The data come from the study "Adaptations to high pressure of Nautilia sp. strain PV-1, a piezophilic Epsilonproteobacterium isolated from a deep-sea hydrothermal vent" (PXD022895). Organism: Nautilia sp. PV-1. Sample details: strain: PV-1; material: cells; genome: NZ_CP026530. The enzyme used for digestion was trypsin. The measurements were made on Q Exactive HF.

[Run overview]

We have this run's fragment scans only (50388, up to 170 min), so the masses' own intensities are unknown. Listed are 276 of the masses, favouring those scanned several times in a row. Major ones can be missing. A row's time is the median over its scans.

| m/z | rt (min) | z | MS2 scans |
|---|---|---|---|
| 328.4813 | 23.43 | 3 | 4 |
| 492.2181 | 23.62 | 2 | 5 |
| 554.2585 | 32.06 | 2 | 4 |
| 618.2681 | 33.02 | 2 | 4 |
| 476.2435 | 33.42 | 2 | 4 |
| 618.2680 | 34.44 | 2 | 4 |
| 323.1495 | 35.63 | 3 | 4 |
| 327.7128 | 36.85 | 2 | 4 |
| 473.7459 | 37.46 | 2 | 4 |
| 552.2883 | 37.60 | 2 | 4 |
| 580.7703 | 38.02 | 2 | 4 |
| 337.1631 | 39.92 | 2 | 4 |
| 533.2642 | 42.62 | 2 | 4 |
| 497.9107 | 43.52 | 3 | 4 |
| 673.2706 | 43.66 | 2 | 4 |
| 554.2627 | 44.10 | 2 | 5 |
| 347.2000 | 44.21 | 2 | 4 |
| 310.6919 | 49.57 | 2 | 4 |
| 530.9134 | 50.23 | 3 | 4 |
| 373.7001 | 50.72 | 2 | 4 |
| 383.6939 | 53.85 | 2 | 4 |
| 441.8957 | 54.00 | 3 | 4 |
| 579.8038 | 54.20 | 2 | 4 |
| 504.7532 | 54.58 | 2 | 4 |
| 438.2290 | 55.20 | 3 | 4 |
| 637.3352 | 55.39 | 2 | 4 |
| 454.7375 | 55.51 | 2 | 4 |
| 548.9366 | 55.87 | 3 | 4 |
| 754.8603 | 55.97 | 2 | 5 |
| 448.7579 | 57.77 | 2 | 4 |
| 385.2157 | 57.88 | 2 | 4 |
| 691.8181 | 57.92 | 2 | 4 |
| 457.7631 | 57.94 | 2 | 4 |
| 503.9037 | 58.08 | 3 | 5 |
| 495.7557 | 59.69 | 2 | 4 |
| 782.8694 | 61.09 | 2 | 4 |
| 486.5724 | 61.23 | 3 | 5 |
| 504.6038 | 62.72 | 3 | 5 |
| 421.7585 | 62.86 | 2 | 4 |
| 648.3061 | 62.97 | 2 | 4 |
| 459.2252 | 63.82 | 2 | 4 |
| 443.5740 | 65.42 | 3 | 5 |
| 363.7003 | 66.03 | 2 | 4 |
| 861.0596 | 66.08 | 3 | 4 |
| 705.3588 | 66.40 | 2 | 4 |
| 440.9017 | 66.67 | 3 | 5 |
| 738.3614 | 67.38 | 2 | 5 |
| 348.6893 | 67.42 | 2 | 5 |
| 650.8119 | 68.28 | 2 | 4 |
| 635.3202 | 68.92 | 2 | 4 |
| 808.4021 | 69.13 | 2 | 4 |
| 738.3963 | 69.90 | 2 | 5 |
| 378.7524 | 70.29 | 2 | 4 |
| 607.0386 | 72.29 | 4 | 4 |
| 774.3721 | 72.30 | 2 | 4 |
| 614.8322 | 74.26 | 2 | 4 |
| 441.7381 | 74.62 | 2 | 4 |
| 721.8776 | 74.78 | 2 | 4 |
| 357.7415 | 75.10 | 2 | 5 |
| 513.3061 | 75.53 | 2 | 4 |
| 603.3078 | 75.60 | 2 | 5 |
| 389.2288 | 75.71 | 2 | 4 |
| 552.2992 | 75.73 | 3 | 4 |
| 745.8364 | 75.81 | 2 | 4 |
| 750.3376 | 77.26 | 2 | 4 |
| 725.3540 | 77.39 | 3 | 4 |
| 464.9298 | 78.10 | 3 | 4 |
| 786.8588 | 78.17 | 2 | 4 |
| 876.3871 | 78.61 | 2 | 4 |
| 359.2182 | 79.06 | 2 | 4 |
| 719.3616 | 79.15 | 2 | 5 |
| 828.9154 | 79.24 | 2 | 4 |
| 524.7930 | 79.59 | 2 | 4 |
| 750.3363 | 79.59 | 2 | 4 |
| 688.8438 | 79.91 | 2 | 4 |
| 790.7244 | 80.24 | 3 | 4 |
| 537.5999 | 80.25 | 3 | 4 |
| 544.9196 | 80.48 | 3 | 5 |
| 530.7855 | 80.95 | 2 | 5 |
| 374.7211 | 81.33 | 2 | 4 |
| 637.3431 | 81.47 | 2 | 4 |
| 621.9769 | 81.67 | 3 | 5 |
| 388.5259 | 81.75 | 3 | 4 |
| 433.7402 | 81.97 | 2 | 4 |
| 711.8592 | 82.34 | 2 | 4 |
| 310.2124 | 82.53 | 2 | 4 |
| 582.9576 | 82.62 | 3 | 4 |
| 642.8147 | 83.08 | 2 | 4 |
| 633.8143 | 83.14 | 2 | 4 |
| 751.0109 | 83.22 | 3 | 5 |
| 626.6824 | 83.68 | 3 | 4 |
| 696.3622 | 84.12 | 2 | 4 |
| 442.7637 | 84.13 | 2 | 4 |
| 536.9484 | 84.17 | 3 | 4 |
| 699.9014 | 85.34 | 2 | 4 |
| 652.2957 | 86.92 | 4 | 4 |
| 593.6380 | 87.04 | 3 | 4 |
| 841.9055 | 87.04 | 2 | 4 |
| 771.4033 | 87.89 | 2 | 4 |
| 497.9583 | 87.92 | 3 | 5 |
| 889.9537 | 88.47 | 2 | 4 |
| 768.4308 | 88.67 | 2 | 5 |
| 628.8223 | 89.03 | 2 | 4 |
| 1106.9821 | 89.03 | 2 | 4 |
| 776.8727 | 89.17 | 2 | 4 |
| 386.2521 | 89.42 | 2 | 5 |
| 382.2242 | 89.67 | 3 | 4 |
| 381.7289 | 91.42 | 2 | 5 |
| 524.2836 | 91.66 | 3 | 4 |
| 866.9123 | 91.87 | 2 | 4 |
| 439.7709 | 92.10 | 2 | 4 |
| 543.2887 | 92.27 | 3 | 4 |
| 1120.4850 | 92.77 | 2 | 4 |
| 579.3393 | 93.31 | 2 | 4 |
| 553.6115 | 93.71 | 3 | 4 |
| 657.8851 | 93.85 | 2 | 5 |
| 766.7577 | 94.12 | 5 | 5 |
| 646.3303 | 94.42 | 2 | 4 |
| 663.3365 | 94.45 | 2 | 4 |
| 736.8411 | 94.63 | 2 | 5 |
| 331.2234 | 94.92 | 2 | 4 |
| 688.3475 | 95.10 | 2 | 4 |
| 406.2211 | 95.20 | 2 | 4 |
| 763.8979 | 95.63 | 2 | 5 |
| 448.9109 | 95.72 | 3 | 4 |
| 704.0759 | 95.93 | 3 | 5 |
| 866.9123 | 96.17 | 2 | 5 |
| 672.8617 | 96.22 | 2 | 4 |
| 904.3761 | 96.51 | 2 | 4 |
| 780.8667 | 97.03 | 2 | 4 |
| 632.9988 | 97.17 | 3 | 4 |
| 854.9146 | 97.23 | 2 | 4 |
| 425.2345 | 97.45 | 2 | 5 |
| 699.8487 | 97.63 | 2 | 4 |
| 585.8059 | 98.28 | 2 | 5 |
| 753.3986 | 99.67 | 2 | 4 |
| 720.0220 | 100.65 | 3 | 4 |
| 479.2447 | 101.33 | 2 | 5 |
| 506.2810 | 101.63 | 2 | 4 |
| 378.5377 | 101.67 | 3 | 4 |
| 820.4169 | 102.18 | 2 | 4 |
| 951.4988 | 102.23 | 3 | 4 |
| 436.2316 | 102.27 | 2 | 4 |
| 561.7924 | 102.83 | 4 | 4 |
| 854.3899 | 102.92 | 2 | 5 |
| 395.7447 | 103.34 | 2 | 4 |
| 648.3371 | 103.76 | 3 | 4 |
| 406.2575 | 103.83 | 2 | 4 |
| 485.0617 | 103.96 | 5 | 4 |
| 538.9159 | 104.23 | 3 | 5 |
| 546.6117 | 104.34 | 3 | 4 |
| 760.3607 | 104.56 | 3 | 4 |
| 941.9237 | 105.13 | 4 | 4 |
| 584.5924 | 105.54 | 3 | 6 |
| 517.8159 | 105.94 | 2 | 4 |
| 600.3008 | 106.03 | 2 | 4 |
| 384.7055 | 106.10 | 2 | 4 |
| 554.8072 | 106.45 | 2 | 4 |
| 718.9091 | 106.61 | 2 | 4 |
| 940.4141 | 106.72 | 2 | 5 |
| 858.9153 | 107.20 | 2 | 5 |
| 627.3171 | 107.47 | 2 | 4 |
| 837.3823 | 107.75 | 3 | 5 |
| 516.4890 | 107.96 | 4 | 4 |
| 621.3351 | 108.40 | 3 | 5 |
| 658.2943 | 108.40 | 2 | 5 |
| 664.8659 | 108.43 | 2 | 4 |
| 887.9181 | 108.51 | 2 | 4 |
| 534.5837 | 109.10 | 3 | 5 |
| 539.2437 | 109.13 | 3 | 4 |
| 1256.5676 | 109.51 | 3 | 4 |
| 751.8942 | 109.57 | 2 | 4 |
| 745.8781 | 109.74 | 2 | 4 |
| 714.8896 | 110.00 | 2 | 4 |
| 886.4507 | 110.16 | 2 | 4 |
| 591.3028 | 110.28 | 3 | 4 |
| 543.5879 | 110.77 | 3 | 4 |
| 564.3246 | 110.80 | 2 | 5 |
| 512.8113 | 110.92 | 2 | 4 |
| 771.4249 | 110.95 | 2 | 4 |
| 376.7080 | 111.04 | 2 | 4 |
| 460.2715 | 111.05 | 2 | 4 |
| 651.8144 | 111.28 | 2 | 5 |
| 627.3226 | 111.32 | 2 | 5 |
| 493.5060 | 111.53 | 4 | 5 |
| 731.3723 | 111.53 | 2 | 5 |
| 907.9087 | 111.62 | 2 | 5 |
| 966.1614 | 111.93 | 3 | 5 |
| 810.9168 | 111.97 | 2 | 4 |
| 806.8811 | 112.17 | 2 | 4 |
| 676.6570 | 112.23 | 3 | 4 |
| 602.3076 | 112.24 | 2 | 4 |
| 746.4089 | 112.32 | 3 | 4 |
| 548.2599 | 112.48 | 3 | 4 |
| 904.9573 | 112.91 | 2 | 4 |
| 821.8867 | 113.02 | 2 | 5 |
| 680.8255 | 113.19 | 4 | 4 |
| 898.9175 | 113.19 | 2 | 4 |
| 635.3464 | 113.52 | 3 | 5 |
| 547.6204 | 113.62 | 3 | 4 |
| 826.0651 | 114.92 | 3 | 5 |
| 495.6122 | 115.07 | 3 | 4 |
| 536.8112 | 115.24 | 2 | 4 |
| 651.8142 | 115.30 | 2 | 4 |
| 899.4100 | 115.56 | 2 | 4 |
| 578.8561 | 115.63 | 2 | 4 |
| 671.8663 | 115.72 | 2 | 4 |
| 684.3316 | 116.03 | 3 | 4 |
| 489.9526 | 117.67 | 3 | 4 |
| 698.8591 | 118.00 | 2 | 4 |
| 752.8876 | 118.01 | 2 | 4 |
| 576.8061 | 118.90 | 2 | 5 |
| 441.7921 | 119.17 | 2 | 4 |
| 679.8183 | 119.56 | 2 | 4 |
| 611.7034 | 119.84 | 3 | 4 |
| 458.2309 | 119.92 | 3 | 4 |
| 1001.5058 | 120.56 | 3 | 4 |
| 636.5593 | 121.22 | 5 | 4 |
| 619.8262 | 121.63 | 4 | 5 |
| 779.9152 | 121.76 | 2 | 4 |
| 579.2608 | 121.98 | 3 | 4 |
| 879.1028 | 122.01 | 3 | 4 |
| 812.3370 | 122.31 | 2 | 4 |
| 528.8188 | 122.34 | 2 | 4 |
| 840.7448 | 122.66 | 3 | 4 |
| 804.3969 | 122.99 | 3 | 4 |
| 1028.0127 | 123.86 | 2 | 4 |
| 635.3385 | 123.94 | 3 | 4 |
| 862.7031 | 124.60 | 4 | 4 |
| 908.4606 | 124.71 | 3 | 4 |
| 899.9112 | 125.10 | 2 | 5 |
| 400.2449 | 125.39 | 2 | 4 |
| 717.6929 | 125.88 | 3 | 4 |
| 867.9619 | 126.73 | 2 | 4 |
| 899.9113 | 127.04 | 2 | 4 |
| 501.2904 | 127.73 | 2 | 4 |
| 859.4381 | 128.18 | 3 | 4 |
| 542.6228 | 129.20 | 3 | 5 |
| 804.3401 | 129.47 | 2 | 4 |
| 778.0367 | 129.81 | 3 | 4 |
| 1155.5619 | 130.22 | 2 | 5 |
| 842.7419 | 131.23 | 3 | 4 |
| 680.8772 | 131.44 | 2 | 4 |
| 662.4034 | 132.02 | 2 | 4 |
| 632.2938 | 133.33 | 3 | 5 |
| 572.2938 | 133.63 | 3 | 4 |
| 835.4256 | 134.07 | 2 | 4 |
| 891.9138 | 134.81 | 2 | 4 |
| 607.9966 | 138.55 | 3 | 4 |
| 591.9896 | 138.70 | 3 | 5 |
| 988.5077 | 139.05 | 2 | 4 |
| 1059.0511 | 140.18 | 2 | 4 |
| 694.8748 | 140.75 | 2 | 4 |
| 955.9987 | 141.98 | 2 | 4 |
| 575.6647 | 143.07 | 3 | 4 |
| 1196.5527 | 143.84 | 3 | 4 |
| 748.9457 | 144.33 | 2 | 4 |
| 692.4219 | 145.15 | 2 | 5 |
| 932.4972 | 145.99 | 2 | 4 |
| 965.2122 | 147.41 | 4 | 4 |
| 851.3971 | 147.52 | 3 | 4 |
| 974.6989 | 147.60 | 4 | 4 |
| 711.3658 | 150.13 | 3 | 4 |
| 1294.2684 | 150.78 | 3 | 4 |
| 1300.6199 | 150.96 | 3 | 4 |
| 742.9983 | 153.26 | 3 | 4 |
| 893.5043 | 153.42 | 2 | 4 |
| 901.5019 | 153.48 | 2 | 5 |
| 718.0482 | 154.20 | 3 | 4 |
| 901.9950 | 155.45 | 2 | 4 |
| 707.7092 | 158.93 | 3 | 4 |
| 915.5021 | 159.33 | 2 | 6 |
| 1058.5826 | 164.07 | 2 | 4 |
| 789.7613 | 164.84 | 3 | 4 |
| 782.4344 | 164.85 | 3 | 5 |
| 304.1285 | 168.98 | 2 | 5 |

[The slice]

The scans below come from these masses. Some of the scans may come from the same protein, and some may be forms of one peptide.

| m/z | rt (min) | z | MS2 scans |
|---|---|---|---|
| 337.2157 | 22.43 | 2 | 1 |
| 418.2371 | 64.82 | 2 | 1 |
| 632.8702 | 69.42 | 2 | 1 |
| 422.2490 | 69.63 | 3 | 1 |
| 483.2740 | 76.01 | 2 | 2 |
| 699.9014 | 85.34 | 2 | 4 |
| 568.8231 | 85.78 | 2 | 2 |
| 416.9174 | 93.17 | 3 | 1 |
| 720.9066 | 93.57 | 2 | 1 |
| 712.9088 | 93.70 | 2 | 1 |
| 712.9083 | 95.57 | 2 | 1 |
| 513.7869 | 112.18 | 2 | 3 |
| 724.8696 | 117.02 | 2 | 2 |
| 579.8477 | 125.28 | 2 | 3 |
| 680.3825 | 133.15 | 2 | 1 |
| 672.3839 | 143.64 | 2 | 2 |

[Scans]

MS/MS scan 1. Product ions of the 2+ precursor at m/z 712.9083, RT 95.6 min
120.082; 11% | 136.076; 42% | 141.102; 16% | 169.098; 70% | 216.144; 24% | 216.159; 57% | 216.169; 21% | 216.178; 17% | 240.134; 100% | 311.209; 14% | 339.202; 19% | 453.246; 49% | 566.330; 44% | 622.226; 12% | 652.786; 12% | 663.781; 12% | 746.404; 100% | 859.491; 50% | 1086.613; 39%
Ions assigned: 240.134 is b3, 746.404 is y8, 169.098 is b2, 859.491 is y9, 453.246 is b5, 566.330 is b6, 1086.613 is y11, 339.202 is b4, 141.102 is a2, 311.209 is a4
What it could be: {"(+26.02)-AAAVNIIPTTTGAAK": "40%", "none of these": "60%"}
Source protein: Glyceraldehyde-3-phosphate dehydrogenase (gap, B9L8A6, Nautilia profundicola), if the peptide is right

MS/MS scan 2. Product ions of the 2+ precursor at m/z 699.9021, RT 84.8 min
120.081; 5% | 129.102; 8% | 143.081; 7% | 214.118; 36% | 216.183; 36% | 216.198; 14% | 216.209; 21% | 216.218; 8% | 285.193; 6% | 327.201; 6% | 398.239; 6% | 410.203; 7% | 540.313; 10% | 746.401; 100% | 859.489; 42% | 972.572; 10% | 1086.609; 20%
Ions assigned: 746.401 is y8, 859.489 is y9, 214.118 is b3, 1086.609 is y11, 972.572 is y10, 540.313 is b6, 129.102 is y1-H2O, 143.081 is b2, 410.203 is b5-NH3, 327.201 is internal VNI, 398.239 is internal AVNI
What it could be: {"AAAVNIIPTTTGAAK": "90%"}
Source protein: Glyceraldehyde-3-phosphate dehydrogenase (gap, B9L8A6, Nautilia profundicola)

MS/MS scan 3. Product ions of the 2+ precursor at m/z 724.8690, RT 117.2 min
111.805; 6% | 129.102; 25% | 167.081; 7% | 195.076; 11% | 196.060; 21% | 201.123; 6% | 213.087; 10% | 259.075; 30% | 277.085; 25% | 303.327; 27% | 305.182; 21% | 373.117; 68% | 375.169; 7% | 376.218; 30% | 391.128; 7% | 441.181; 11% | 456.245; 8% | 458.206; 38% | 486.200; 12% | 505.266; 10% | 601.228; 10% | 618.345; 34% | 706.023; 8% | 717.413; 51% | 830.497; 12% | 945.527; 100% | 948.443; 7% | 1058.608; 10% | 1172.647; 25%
Ions assigned: 945.527 is y9, 373.117 is b3-H2O, 717.413 is y7, 618.345 is y6, 376.218 is y4, 259.075 is b2-H2O, 129.102 is y1-H2O, 277.085 is b2, 1172.647 is y11, 305.182 is y3, 486.200 is b4-H2O, 830.497 is y8, 213.087 is b2-CH4SO, 1058.608 is y10, 505.266 is y5, 601.228 is b5-H2O, 456.245 is internal NIDI, 375.169 is internal M(+15.99)NI, 391.128 is b3
What it could be: {"EM(+15.99)NIDIVLEATGK": "99%"}
Source protein: Glyceraldehyde-3-phosphate dehydrogenase (gap, B9L8A6, Nautilia profundicola)

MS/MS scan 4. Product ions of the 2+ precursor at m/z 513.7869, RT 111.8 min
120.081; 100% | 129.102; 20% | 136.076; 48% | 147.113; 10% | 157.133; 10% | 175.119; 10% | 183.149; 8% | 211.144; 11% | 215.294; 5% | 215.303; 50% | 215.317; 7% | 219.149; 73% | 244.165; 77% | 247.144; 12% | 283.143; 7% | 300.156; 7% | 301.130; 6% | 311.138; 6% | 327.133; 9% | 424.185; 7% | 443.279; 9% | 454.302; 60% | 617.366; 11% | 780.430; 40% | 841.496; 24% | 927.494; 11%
Ions assigned: 120.081 is Imm-F, 244.165 is y2, 219.149 is a2, 454.302 is y4, 136.076 is Imm-Y, 780.430 is y6, 129.102 is y1-H2O, 247.144 is b2, 927.494 is y7, 211.144 is internal PL, 617.366 is y5, 147.113 is y1, 327.133 is internal YY, 183.149 is internal PL-CO, 424.185 is internal YYP, 283.143 is internal FY-CO, 311.138 is internal FY
What it could be: {"VFYYPLPK": "99%"}
Source protein: Protein TolB (NAMH_0327, B9L7Z2, Nautilia profundicola)

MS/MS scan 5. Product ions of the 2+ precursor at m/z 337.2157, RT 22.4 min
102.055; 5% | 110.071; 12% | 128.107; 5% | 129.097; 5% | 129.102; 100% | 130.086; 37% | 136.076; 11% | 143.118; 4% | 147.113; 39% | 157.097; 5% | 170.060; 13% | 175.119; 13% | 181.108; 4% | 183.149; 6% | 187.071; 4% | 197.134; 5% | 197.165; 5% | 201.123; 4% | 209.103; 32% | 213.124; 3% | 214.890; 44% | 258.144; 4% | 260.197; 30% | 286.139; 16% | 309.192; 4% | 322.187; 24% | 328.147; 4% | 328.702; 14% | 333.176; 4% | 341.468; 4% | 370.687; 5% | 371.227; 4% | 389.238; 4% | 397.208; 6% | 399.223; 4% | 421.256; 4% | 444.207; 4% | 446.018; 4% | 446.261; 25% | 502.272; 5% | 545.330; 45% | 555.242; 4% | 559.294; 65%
Ions assigned: none made
What it could be: no peptide assigned

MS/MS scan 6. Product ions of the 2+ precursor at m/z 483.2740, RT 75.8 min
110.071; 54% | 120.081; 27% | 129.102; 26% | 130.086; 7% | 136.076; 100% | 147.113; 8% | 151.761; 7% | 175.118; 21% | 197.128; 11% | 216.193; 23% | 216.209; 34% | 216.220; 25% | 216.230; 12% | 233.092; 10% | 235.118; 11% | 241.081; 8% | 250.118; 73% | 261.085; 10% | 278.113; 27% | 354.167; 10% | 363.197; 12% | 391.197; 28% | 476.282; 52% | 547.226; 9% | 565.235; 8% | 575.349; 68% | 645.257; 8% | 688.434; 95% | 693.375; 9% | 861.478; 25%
Ions assigned: 136.076 is Imm-Y, 688.434 is y6, 250.118 is a2, 575.349 is y5, 476.282 is y4, 391.197 is b3, 278.113 is b2, 175.118 is y1, 363.197 is y3, 261.085 is b2-NH3
What it could be: {"NYLVISTR": "99%"}
Source protein: Protein TolB (NAMH_0327, B9L7Z2, Nautilia profundicola)

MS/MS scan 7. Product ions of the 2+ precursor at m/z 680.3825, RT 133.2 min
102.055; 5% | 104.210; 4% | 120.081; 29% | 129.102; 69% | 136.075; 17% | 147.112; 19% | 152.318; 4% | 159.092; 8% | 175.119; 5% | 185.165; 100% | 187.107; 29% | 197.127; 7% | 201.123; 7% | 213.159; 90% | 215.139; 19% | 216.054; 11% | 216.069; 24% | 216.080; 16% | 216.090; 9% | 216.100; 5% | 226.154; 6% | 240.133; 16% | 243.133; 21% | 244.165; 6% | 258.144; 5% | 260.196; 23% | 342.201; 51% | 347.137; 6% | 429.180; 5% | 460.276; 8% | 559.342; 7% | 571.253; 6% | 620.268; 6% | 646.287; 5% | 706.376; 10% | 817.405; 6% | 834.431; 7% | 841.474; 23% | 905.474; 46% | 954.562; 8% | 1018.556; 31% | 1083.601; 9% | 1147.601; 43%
Ions assigned: 185.165 is a2, 213.159 is b2, 342.201 is b3, 905.474 is y8, 1147.601 is y10, 1018.556 is y9, 260.196 is y2, 841.474 is y8-CH4SO, 243.133 is internal LE, 215.139 is internal LE-CO, 240.133 is internal EK-H2O, 706.376 is y6, 1083.601 is y10-CH4SO, 954.562 is y9-CH4SO, 460.276 is y4, 834.431 is y7, 559.342 is y5, 817.405 is y7-NH3, 347.137 is internal AQM(+15.99), 258.144 is internal EK, 102.055 is Imm-E
What it could be: {"VLELAQM(+15.99)VAEKL": "99%"}
Source protein: Glyceraldehyde-3-phosphate dehydrogenase (gap, B9L8A6, Nautilia profundicola)

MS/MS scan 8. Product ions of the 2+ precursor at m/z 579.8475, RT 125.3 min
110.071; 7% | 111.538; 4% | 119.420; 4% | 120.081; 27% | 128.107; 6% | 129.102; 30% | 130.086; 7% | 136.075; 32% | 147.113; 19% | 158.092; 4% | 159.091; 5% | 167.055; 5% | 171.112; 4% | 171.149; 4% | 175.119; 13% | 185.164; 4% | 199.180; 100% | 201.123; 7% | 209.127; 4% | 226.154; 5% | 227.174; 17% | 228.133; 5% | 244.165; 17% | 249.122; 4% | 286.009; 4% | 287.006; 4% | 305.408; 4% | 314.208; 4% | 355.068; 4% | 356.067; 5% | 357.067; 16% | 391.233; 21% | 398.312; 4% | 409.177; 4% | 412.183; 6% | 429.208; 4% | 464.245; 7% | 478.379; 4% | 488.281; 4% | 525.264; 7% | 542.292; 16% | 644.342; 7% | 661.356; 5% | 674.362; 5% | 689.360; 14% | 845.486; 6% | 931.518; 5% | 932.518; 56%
Ions assigned: 199.180 is a2, 932.518 is y9, 129.102 is y1-H2O, 120.081 is Imm-F, 391.233 is y3, 147.113 is y1, 227.174 is b2, 244.165 is y2, 130.086 is y1-NH3, 201.123 is internal IS, 845.486 is y8, 228.133 is internal LN, 226.154 is y2-H2O, 171.112 is internal GL, 314.208 is b3
What it could be: {"IISGGLNIFPK": "98%"}
Source protein: Protein TolB (NAMH_0327, B9L7Z2, Nautilia profundicola)

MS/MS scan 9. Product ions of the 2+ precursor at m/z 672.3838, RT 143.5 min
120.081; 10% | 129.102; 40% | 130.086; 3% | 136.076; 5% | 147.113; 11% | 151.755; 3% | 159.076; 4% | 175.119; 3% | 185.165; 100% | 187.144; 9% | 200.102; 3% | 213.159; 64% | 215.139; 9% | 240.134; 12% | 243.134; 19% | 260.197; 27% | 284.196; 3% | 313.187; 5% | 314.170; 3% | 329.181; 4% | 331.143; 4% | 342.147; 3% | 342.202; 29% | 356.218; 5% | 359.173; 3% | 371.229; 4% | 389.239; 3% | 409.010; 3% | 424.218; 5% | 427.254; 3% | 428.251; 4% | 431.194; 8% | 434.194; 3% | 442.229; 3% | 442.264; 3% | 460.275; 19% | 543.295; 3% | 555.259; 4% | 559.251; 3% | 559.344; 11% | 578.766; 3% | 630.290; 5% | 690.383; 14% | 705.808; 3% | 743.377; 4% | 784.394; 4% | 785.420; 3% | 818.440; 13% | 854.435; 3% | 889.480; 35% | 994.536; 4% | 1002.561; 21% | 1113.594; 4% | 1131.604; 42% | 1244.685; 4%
Against scan 7, the neutral mass is about 16.00 Da lighter. The peaks in common include scan 7's b2, b3, y2, y4 and y5. Moved by the same mass: scan 7's y6 to 690.383, y7 to 818.440, y8 to 889.480, y9 to 1002.561, y10 to 1131.604.
Ions assigned: 185.165 is a2, 213.159 is b2, 1131.604 is y10, 889.480 is y8, 342.202 is b3, 260.197 is y2, 1002.561 is y9, 243.134 is internal LE, 460.275 is y4, 690.383 is y6, 818.440 is y7, 559.344 is y5, 215.139 is internal LE-CO, 431.194 is internal MVAE, 356.218 is internal LEL, 313.187 is internal LAQ, 331.143 is internal AQM, 1113.594 is y10-H2O, 371.229 is y3-H2O, 329.181 is internal AEK, 428.251 is internal VAEK, 1244.685 is y11, 359.173 is internal QMV, 442.229 is internal ELAQ, 314.170 is internal ELA, 442.264 is y4-H2O, 389.239 is y3, 785.420 is b7, 200.102 is internal AQ, 427.254 is internal LELA
What it could be: {"VLELAQMVAEKL": "99%"}
Source protein: Glyceraldehyde-3-phosphate dehydrogenase (gap, B9L8A6, Nautilia profundicola)

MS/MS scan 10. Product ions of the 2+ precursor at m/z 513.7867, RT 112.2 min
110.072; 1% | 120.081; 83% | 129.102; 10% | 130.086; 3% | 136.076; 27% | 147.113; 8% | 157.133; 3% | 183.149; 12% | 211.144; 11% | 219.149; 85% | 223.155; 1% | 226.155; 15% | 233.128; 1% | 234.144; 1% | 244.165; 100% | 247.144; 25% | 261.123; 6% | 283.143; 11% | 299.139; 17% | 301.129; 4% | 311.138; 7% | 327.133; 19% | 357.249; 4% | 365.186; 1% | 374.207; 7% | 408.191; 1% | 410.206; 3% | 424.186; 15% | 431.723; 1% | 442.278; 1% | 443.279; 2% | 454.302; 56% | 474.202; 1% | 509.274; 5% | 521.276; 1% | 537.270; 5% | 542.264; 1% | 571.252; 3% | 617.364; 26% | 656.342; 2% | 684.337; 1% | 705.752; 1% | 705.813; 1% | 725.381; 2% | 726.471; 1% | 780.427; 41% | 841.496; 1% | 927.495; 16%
The same precursor as scan 4 and at about the same time. Recurring here: that scan's b2, y1, y2, y4, y5, y6 and y7.
Ions assigned: 244.165 is y2, 219.149 is a2, 120.081 is Imm-F, 454.302 is y4, 780.427 is y6, 136.076 is Imm-Y, 617.364 is y5, 247.144 is b2, 327.133 is internal YY, 299.139 is internal YY-CO, 927.495 is y7, 424.186 is internal YYP, 226.155 is y2-H2O, 183.149 is internal PL-CO, 211.144 is internal PL, 283.143 is internal FY-CO, 129.102 is y1-H2O, 147.113 is y1, 311.138 is internal FY, 374.207 is internal YPL, 261.123 is internal YP, 537.270 is internal YYPL, 357.249 is y3, 410.206 is b3, 130.086 is y1-NH3, 571.252 is internal FYYP, 474.202 is internal FYY, 233.128 is internal YP-CO
What it could be: {"VFYYPLPK": "99%"}
Source protein: Protein TolB (NAMH_0327, B9L7Z2, Nautilia profundicola)

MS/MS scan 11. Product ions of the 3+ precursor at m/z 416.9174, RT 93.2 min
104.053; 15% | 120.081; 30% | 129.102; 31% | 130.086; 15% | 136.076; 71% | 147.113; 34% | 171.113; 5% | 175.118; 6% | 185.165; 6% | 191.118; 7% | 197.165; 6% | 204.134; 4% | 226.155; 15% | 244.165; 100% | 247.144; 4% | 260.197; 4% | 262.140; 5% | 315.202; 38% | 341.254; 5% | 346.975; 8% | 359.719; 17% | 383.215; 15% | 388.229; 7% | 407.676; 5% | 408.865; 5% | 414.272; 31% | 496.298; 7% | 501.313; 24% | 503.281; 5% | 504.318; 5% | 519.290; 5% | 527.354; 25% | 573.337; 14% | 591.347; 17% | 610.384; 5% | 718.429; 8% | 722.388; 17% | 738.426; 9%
Ions assigned: 244.165 is y2, 136.076 is Imm-Y, 315.202 is y3, 147.113 is y1, 414.272 is y4, 129.102 is y1-H2O, 527.354 is y5, 722.388 is b6, 591.347 is b5, 130.086 is y1-NH3, 226.155 is y2-H2O, 104.053 is Imm-M, 573.337 is b5-H2O, 341.254 is b3, 171.113 is internal VA, 504.318 is b4
What it could be: {"KVIYSMLVAPK": "99%"}
Source protein: Protein TolB (NAMH_0327, B9L7Z2, Nautilia profundicola)

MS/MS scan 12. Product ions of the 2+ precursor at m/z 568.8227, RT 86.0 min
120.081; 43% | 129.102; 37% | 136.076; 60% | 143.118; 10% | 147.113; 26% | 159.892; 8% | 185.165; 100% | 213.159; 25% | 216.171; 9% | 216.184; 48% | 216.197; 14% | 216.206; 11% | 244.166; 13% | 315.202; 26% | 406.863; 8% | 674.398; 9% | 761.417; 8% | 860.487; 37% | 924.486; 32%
Against scan 11, this peptide measures about 112.10 Da lighter. Shared peaks include that scan's y1, y2 and y3.
Ions assigned: 185.165 is a2, 136.076 is Imm-Y, 860.487 is y8-CH4SO, 129.102 is y1-H2O, 924.486 is y8, 147.113 is y1, 315.202 is y3, 213.159 is b2, 244.166 is y2, 761.417 is y7
What it could be: {"VIYSM(+15.99)LVAPK": "99%"}
Source protein: Protein TolB (NAMH_0327, B9L7Z2, Nautilia profundicola)

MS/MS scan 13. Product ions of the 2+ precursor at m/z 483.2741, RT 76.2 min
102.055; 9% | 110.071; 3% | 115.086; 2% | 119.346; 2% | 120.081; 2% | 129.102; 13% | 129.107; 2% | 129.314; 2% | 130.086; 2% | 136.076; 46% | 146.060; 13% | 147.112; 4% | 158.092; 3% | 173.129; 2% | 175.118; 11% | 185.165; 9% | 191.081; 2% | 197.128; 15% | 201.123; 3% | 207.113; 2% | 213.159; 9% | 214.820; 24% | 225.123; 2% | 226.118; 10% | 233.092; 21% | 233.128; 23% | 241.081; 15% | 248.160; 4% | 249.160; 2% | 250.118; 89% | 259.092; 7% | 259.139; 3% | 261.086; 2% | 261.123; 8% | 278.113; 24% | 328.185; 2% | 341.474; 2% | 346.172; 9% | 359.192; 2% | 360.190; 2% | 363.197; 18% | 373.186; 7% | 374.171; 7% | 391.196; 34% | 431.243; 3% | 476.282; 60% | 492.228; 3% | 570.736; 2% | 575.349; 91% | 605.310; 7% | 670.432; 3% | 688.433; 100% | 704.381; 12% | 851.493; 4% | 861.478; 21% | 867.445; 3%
Same precursor as scan 6 and at about the same time. The peaks in common include that scan's b2, b3, y1, y3, y4, y5 and y6.
Ions assigned: 688.433 is y6, 575.349 is y5, 250.118 is a2, 476.282 is y4, 136.076 is Imm-Y, 391.196 is b3, 278.113 is b2, 363.197 is y3, 175.118 is y1, 185.165 is internal LV-CO, 213.159 is internal LV, 346.172 is y3-NH3, 374.171 is b3-NH3, 373.186 is b3-H2O, 851.493 is y7, 158.092 is y1-NH3, 259.139 is y2-NH3, 201.123 is internal IS, 261.086 is b2-NH3, 173.129 is internal IS-CO
What it could be: {"NYLVISTR": "99%"}
Source protein: Protein TolB (NAMH_0327, B9L7Z2, Nautilia profundicola)

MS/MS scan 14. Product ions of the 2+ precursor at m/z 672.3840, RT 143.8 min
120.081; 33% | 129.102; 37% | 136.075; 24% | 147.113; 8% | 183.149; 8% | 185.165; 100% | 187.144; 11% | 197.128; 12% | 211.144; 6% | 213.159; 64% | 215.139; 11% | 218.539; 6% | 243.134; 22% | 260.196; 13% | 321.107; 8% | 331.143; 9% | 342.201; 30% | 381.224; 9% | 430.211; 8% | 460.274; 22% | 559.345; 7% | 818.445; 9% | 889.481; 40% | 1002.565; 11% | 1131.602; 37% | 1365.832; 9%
The same precursor as scan 9 and at about the same time. The peaks in common include that scan's b3, y2, y4, y5, y7, y8, y9 and y10.
Ions assigned: 185.165 is a2, 213.159 is b2, 889.481 is y8, 1131.602 is y10, 342.201 is b3, 243.134 is internal LE, 460.274 is y4, 260.196 is y2, 1002.565 is y9, 215.139 is internal LE-CO, 818.445 is y7, 331.143 is internal AQM, 430.211 is internal AQMV, 559.345 is y5
What it could be: {"VLELAQMVAEKL": "99%"}
Source protein: Glyceraldehyde-3-phosphate dehydrogenase (gap, B9L8A6, Nautilia profundicola)

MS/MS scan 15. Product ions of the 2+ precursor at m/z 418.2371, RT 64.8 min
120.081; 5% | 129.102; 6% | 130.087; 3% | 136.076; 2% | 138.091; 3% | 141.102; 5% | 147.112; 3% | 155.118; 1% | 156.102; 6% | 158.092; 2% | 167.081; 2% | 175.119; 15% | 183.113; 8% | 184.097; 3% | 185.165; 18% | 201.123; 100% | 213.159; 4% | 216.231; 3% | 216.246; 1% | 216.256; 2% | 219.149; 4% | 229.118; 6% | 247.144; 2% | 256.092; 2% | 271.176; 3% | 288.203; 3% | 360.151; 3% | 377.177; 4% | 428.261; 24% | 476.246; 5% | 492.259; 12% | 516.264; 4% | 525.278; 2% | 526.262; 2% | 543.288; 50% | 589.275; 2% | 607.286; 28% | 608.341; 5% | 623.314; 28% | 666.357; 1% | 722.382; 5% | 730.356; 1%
Ions assigned: 623.314 is y5, 185.165 is a2, 175.119 is y1, 476.246 is y4, 722.382 is y6, 120.081 is Imm-F, 213.159 is b2, 377.177 is y3, 360.151 is y3-NH3, 158.092 is y1-NH3
What it could be: {"IVFVSDR": "90%"}
Source protein: Protein TolB (NAMH_0327, B9L7Z2, Nautilia profundicola)

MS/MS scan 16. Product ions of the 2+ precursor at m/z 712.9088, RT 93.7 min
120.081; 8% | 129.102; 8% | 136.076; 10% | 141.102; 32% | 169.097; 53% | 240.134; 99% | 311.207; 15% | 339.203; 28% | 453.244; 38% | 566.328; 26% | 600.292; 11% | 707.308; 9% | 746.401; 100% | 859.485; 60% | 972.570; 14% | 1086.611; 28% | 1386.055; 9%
Ions assigned: 746.401 is y8, 240.134 is b3, 859.485 is y9, 169.097 is b2, 453.244 is b5, 141.102 is a2, 1086.611 is y11, 339.203 is b4, 566.328 is b6, 311.207 is a4, 972.570 is y10, 129.102 is y1-H2O
What it could be: {"(+26.02)-AAAVNIIPTTTGAAK": "40%", "none of these": "60%"}
Source protein: Glyceraldehyde-3-phosphate dehydrogenase (gap, B9L8A6, Nautilia profundicola), if the peptide is right

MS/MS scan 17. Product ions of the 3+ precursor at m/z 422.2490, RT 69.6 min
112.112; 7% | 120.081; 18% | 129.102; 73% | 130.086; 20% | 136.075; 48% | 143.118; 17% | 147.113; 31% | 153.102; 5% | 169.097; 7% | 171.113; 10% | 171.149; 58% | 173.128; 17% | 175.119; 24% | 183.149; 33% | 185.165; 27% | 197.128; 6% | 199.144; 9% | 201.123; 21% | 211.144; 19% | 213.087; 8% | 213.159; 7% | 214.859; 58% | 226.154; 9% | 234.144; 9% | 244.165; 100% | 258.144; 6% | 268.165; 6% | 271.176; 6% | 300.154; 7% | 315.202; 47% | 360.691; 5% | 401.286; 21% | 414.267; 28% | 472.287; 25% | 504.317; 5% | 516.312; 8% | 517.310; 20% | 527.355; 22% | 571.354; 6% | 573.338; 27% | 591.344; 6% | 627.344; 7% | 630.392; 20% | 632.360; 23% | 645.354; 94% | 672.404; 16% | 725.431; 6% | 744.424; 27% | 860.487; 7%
Relative to scan 11, this peptide measures about 15.99 Da heavier. Recurring here: that scan's b4, b5, y1, y2, y3, y4 and y5.
Ions assigned: 244.165 is y2, 129.102 is y1-H2O, 136.075 is Imm-Y, 315.202 is y3, 147.113 is y1, 414.267 is y4, 573.338 is b5-H2O, 527.355 is y5, 130.086 is y1-NH3, 211.144 is b2-NH3, 226.154 is y2-H2O, 860.487 is y8-CH4SO, 591.344 is b5, 268.165 is internal VAP, 360.691 is b6-H2O++, 504.317 is b4
What it could be: {"KVIYSM(+15.99)LVAPK": "99%"}
Source protein: Protein TolB (NAMH_0327, B9L7Z2, Nautilia profundicola)

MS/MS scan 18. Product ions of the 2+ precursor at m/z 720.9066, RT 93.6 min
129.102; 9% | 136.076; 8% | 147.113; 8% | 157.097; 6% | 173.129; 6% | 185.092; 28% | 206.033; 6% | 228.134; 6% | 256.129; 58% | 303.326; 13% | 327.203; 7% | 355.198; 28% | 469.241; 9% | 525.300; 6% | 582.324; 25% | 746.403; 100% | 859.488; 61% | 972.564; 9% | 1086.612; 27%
Against scan 2, the neutral mass is about 42.01 Da heavier. The peaks in common include that scan's y8, y9, y10 and y11. Moved by the same mass: that scan's b2 to 185.092, b3 to 256.129, b6 to 582.324.
Ions assigned: 746.403 is y8, 859.488 is y9, 256.129 is b3, 185.092 is b2, 355.198 is b4, 1086.612 is y11, 582.324 is b6, 469.241 is b5, 129.102 is y1-H2O, 972.564 is y10, 147.113 is y1, 327.203 is a4, 228.134 is a3, 157.097 is a2
What it could be: {"(+42.01)-AAAVNIIPTTTGAAK": "85%", "none of these": "15%"}
Source protein: Glyceraldehyde-3-phosphate dehydrogenase (gap, B9L8A6, Nautilia profundicola)

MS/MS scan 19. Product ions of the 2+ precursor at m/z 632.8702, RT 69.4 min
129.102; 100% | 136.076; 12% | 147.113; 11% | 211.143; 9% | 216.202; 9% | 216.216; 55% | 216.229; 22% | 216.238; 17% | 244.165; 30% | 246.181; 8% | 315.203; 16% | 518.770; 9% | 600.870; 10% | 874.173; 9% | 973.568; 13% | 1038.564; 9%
The same neutral mass as scan 17, in a different charge state and at about the same time. Shared peaks include scan 17's y1, y2 and y3.
Ions assigned: 129.102 is y1-H2O, 244.165 is y2, 315.203 is y3, 973.568 is y9-CH4SO, 136.076 is Imm-Y, 147.113 is y1, 600.870 is prec-CH4SO++, 211.143 is b2-NH3
What it could be: {"KVIYSM(+15.99)LVAPK": "90%"}
Source protein: Protein TolB (NAMH_0327, B9L7Z2, Nautilia profundicola)

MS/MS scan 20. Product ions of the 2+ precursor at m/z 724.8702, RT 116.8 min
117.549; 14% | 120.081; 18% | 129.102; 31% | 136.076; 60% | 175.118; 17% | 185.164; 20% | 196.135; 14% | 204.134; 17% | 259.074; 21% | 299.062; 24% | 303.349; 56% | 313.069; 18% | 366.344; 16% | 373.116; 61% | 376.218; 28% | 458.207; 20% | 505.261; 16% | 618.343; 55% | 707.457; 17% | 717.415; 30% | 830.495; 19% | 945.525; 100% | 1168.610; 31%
The same precursor as scan 3 and at about the same time. The peaks in common include that scan's y4, y5, y6, y7, y8 and y9.
Ions assigned: 945.525 is y9, 373.116 is b3-H2O, 618.343 is y6, 129.102 is y1-H2O, 717.415 is y7, 376.218 is y4, 259.074 is b2-H2O, 830.495 is y8, 204.134 is y2, 505.261 is y5
What it could be: {"EM(+15.99)NIDIVLEATGK": "99%"}
Source protein: Glyceraldehyde-3-phosphate dehydrogenase (gap, B9L8A6, Nautilia profundicola)

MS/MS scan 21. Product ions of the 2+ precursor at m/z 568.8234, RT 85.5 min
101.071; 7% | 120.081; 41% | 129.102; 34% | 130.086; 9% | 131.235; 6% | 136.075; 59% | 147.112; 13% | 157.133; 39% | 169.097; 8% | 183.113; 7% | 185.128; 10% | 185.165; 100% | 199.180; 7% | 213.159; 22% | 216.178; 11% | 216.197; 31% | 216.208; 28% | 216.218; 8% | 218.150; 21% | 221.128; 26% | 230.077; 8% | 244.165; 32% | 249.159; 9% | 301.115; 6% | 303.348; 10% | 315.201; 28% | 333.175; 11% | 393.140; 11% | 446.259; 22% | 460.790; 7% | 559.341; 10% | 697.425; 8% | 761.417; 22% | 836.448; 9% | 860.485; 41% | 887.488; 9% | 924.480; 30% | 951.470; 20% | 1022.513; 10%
The same precursor as scan 12. Recurring here: scan 12's b2, y1, y2, y3, y7 and y8.
Ions assigned: 185.165 is a2, 136.075 is Imm-Y, 860.485 is y8-CH4SO, 129.102 is y1-H2O, 244.165 is y2, 924.480 is y8, 315.201 is y3, 213.159 is b2, 761.417 is y7, 147.112 is y1, 130.086 is y1-NH3, 697.425 is y7-CH4SO
What it could be: {"VIYSM(+15.99)LVAPK": "99%"}
Source protein: Protein TolB (NAMH_0327, B9L7Z2, Nautilia profundicola)

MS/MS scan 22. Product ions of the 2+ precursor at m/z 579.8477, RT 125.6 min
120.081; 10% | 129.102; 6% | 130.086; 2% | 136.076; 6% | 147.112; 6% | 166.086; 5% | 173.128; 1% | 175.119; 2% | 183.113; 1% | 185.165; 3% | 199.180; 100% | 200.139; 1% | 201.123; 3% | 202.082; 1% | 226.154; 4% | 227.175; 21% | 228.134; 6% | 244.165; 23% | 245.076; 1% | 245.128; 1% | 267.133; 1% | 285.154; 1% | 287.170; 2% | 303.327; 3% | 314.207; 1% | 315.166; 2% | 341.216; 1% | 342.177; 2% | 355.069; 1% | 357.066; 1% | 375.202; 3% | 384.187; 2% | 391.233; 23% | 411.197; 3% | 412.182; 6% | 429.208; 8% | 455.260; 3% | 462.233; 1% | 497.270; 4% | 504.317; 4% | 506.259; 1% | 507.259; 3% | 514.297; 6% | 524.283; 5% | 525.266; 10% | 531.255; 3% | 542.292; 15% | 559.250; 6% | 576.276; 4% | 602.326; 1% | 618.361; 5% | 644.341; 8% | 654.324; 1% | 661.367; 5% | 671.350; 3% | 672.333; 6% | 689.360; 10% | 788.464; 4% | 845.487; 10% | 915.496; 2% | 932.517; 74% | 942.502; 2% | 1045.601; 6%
Same precursor as scan 8 and at about the same time. Shared peaks include that scan's b2, b3, y1, y2, y3, y8 and y9.
Ions assigned: 199.180 is a2, 932.517 is y9, 391.233 is y3, 244.165 is y2, 227.175 is b2, 120.081 is Imm-F, 845.487 is y8, 147.112 is y1, 228.134 is internal LN, 514.297 is y10-H2O++, 129.102 is y1-H2O, 1045.601 is y10, 618.361 is y5, 226.154 is y2-H2O, 788.464 is y7, 504.317 is y4, 201.123 is internal IS, 375.202 is internal NIF, 315.166 is internal ISGG, 342.177 is internal GGLN, 130.086 is y1-NH3, 915.496 is y9-NH3, 245.128 is internal FP, 202.082 is internal SGG, 200.139 is internal LN-CO, 173.128 is internal IS-CO, 285.154 is internal GLN, 183.113 is internal IS-H2O, 314.207 is b3, 341.216 is internal LNI
What it could be: {"IISGGLNIFPK": "99%"}
Source protein: Protein TolB (NAMH_0327, B9L7Z2, Nautilia profundicola)

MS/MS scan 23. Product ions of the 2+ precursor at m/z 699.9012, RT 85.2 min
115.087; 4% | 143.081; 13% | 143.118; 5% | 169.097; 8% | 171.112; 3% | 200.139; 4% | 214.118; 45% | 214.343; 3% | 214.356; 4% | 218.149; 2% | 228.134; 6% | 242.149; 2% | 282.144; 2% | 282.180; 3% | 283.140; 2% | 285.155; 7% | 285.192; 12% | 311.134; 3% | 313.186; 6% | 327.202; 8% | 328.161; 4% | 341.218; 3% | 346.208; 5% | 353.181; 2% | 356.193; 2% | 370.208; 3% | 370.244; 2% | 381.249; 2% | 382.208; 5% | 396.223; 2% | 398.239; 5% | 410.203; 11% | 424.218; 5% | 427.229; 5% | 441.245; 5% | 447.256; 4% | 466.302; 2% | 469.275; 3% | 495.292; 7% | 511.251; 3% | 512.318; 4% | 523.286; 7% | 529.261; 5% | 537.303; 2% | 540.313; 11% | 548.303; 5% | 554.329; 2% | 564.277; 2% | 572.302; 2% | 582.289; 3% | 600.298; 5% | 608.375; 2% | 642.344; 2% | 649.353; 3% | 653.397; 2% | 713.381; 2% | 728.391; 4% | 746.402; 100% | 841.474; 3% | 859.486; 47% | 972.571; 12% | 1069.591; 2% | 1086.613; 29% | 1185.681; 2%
Same precursor as scan 2 and at about the same time. Shared peaks include scan 2's b2, b3, b6, y8, y9, y10 and y11.
Ions assigned: 746.402 is y8, 859.486 is y9, 214.118 is b3, 1086.613 is y11, 143.081 is b2, 972.571 is y10, 285.192 is a4, 540.313 is b6, 410.203 is b5-NH3, 327.202 is internal VNI, 523.286 is b6-NH3, 285.155 is internal AVN, 313.186 is b4, 228.134 is internal NI, 529.261 is internal PTTTGA, 427.229 is b5, 398.239 is internal AVNI, 548.303 is y6, 143.118 is internal AV-CO, 346.208 is y4, 115.087 is a2, 728.391 is y8-H2O, 447.256 is y5, 200.139 is y2-H2O, 512.318 is a6, 171.112 is internal AV, 649.353 is y7, 841.474 is y9-H2O, 341.218 is internal NII, 242.149 is internal AAV, 1185.681 is y12, 218.149 is y2, 356.193 is internal AAVN, 653.397 is b7, 1069.591 is y11-NH3
What it could be: {"AAAVNIIPTTTGAAK": "99%"}
Source protein: Glyceraldehyde-3-phosphate dehydrogenase (gap, B9L8A6, Nautilia profundicola)

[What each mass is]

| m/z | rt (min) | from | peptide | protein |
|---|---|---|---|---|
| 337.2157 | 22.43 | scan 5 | no label | - |
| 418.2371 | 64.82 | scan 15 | IVFVSDR | Protein TolB (B9L7Z2) |
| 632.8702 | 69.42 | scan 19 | KVIYSM(+15.99)LVAPK | Protein TolB (B9L7Z2) |
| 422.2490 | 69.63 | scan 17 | KVIYSM(+15.99)LVAPK | Protein TolB (B9L7Z2) |
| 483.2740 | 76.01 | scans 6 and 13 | NYLVISTR | Protein TolB (B9L7Z2) |
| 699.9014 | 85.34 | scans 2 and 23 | AAAVNIIPTTTGAAK | gap |
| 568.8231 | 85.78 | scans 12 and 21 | VIYSM(+15.99)LVAPK | Protein TolB (B9L7Z2) |
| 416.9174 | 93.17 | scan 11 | KVIYSMLVAPK | Protein TolB (B9L7Z2) |
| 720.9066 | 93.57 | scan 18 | (+42.01)-AAAVNIIPTTTGAAK | gap |
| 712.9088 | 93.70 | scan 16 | (+26.02)-AAAVNIIPTTTGAAK (only a guess) | gap, if the peptide is right |
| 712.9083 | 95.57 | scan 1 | (+26.02)-AAAVNIIPTTTGAAK (only a guess) | gap, if the peptide is right |
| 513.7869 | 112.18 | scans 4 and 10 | VFYYPLPK | Protein TolB (B9L7Z2) |
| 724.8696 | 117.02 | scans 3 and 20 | EM(+15.99)NIDIVLEATGK | gap |
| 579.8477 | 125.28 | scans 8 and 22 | IISGGLNIFPK | Protein TolB (B9L7Z2) |
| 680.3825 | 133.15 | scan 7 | VLELAQM(+15.99)VAEKL | gap |
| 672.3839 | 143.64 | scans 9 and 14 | VLELAQMVAEKL | gap |

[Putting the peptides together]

- Scans 2, 3, 7, 9, 14, 18, 20 and 23: 3 peptides of Glyceraldehyde-3-phosphate dehydrogenase (gap, B9L8A6, Nautilia profundicola). These scans cover residues 91-103, 205-219 and 328-339 of its 339 residues. Scans 1 and 16 may belong here too.
- Scans 4, 6, 8, 10, 11, 12, 13, 15, 17, 19, 21 and 22: 6 peptides of Protein TolB (NAMH_0327, B9L7Z2, Nautilia profundicola). These scans cover residues 129-139, 156-166, 259-265, 299-306 and 372-379 of its 386 residues.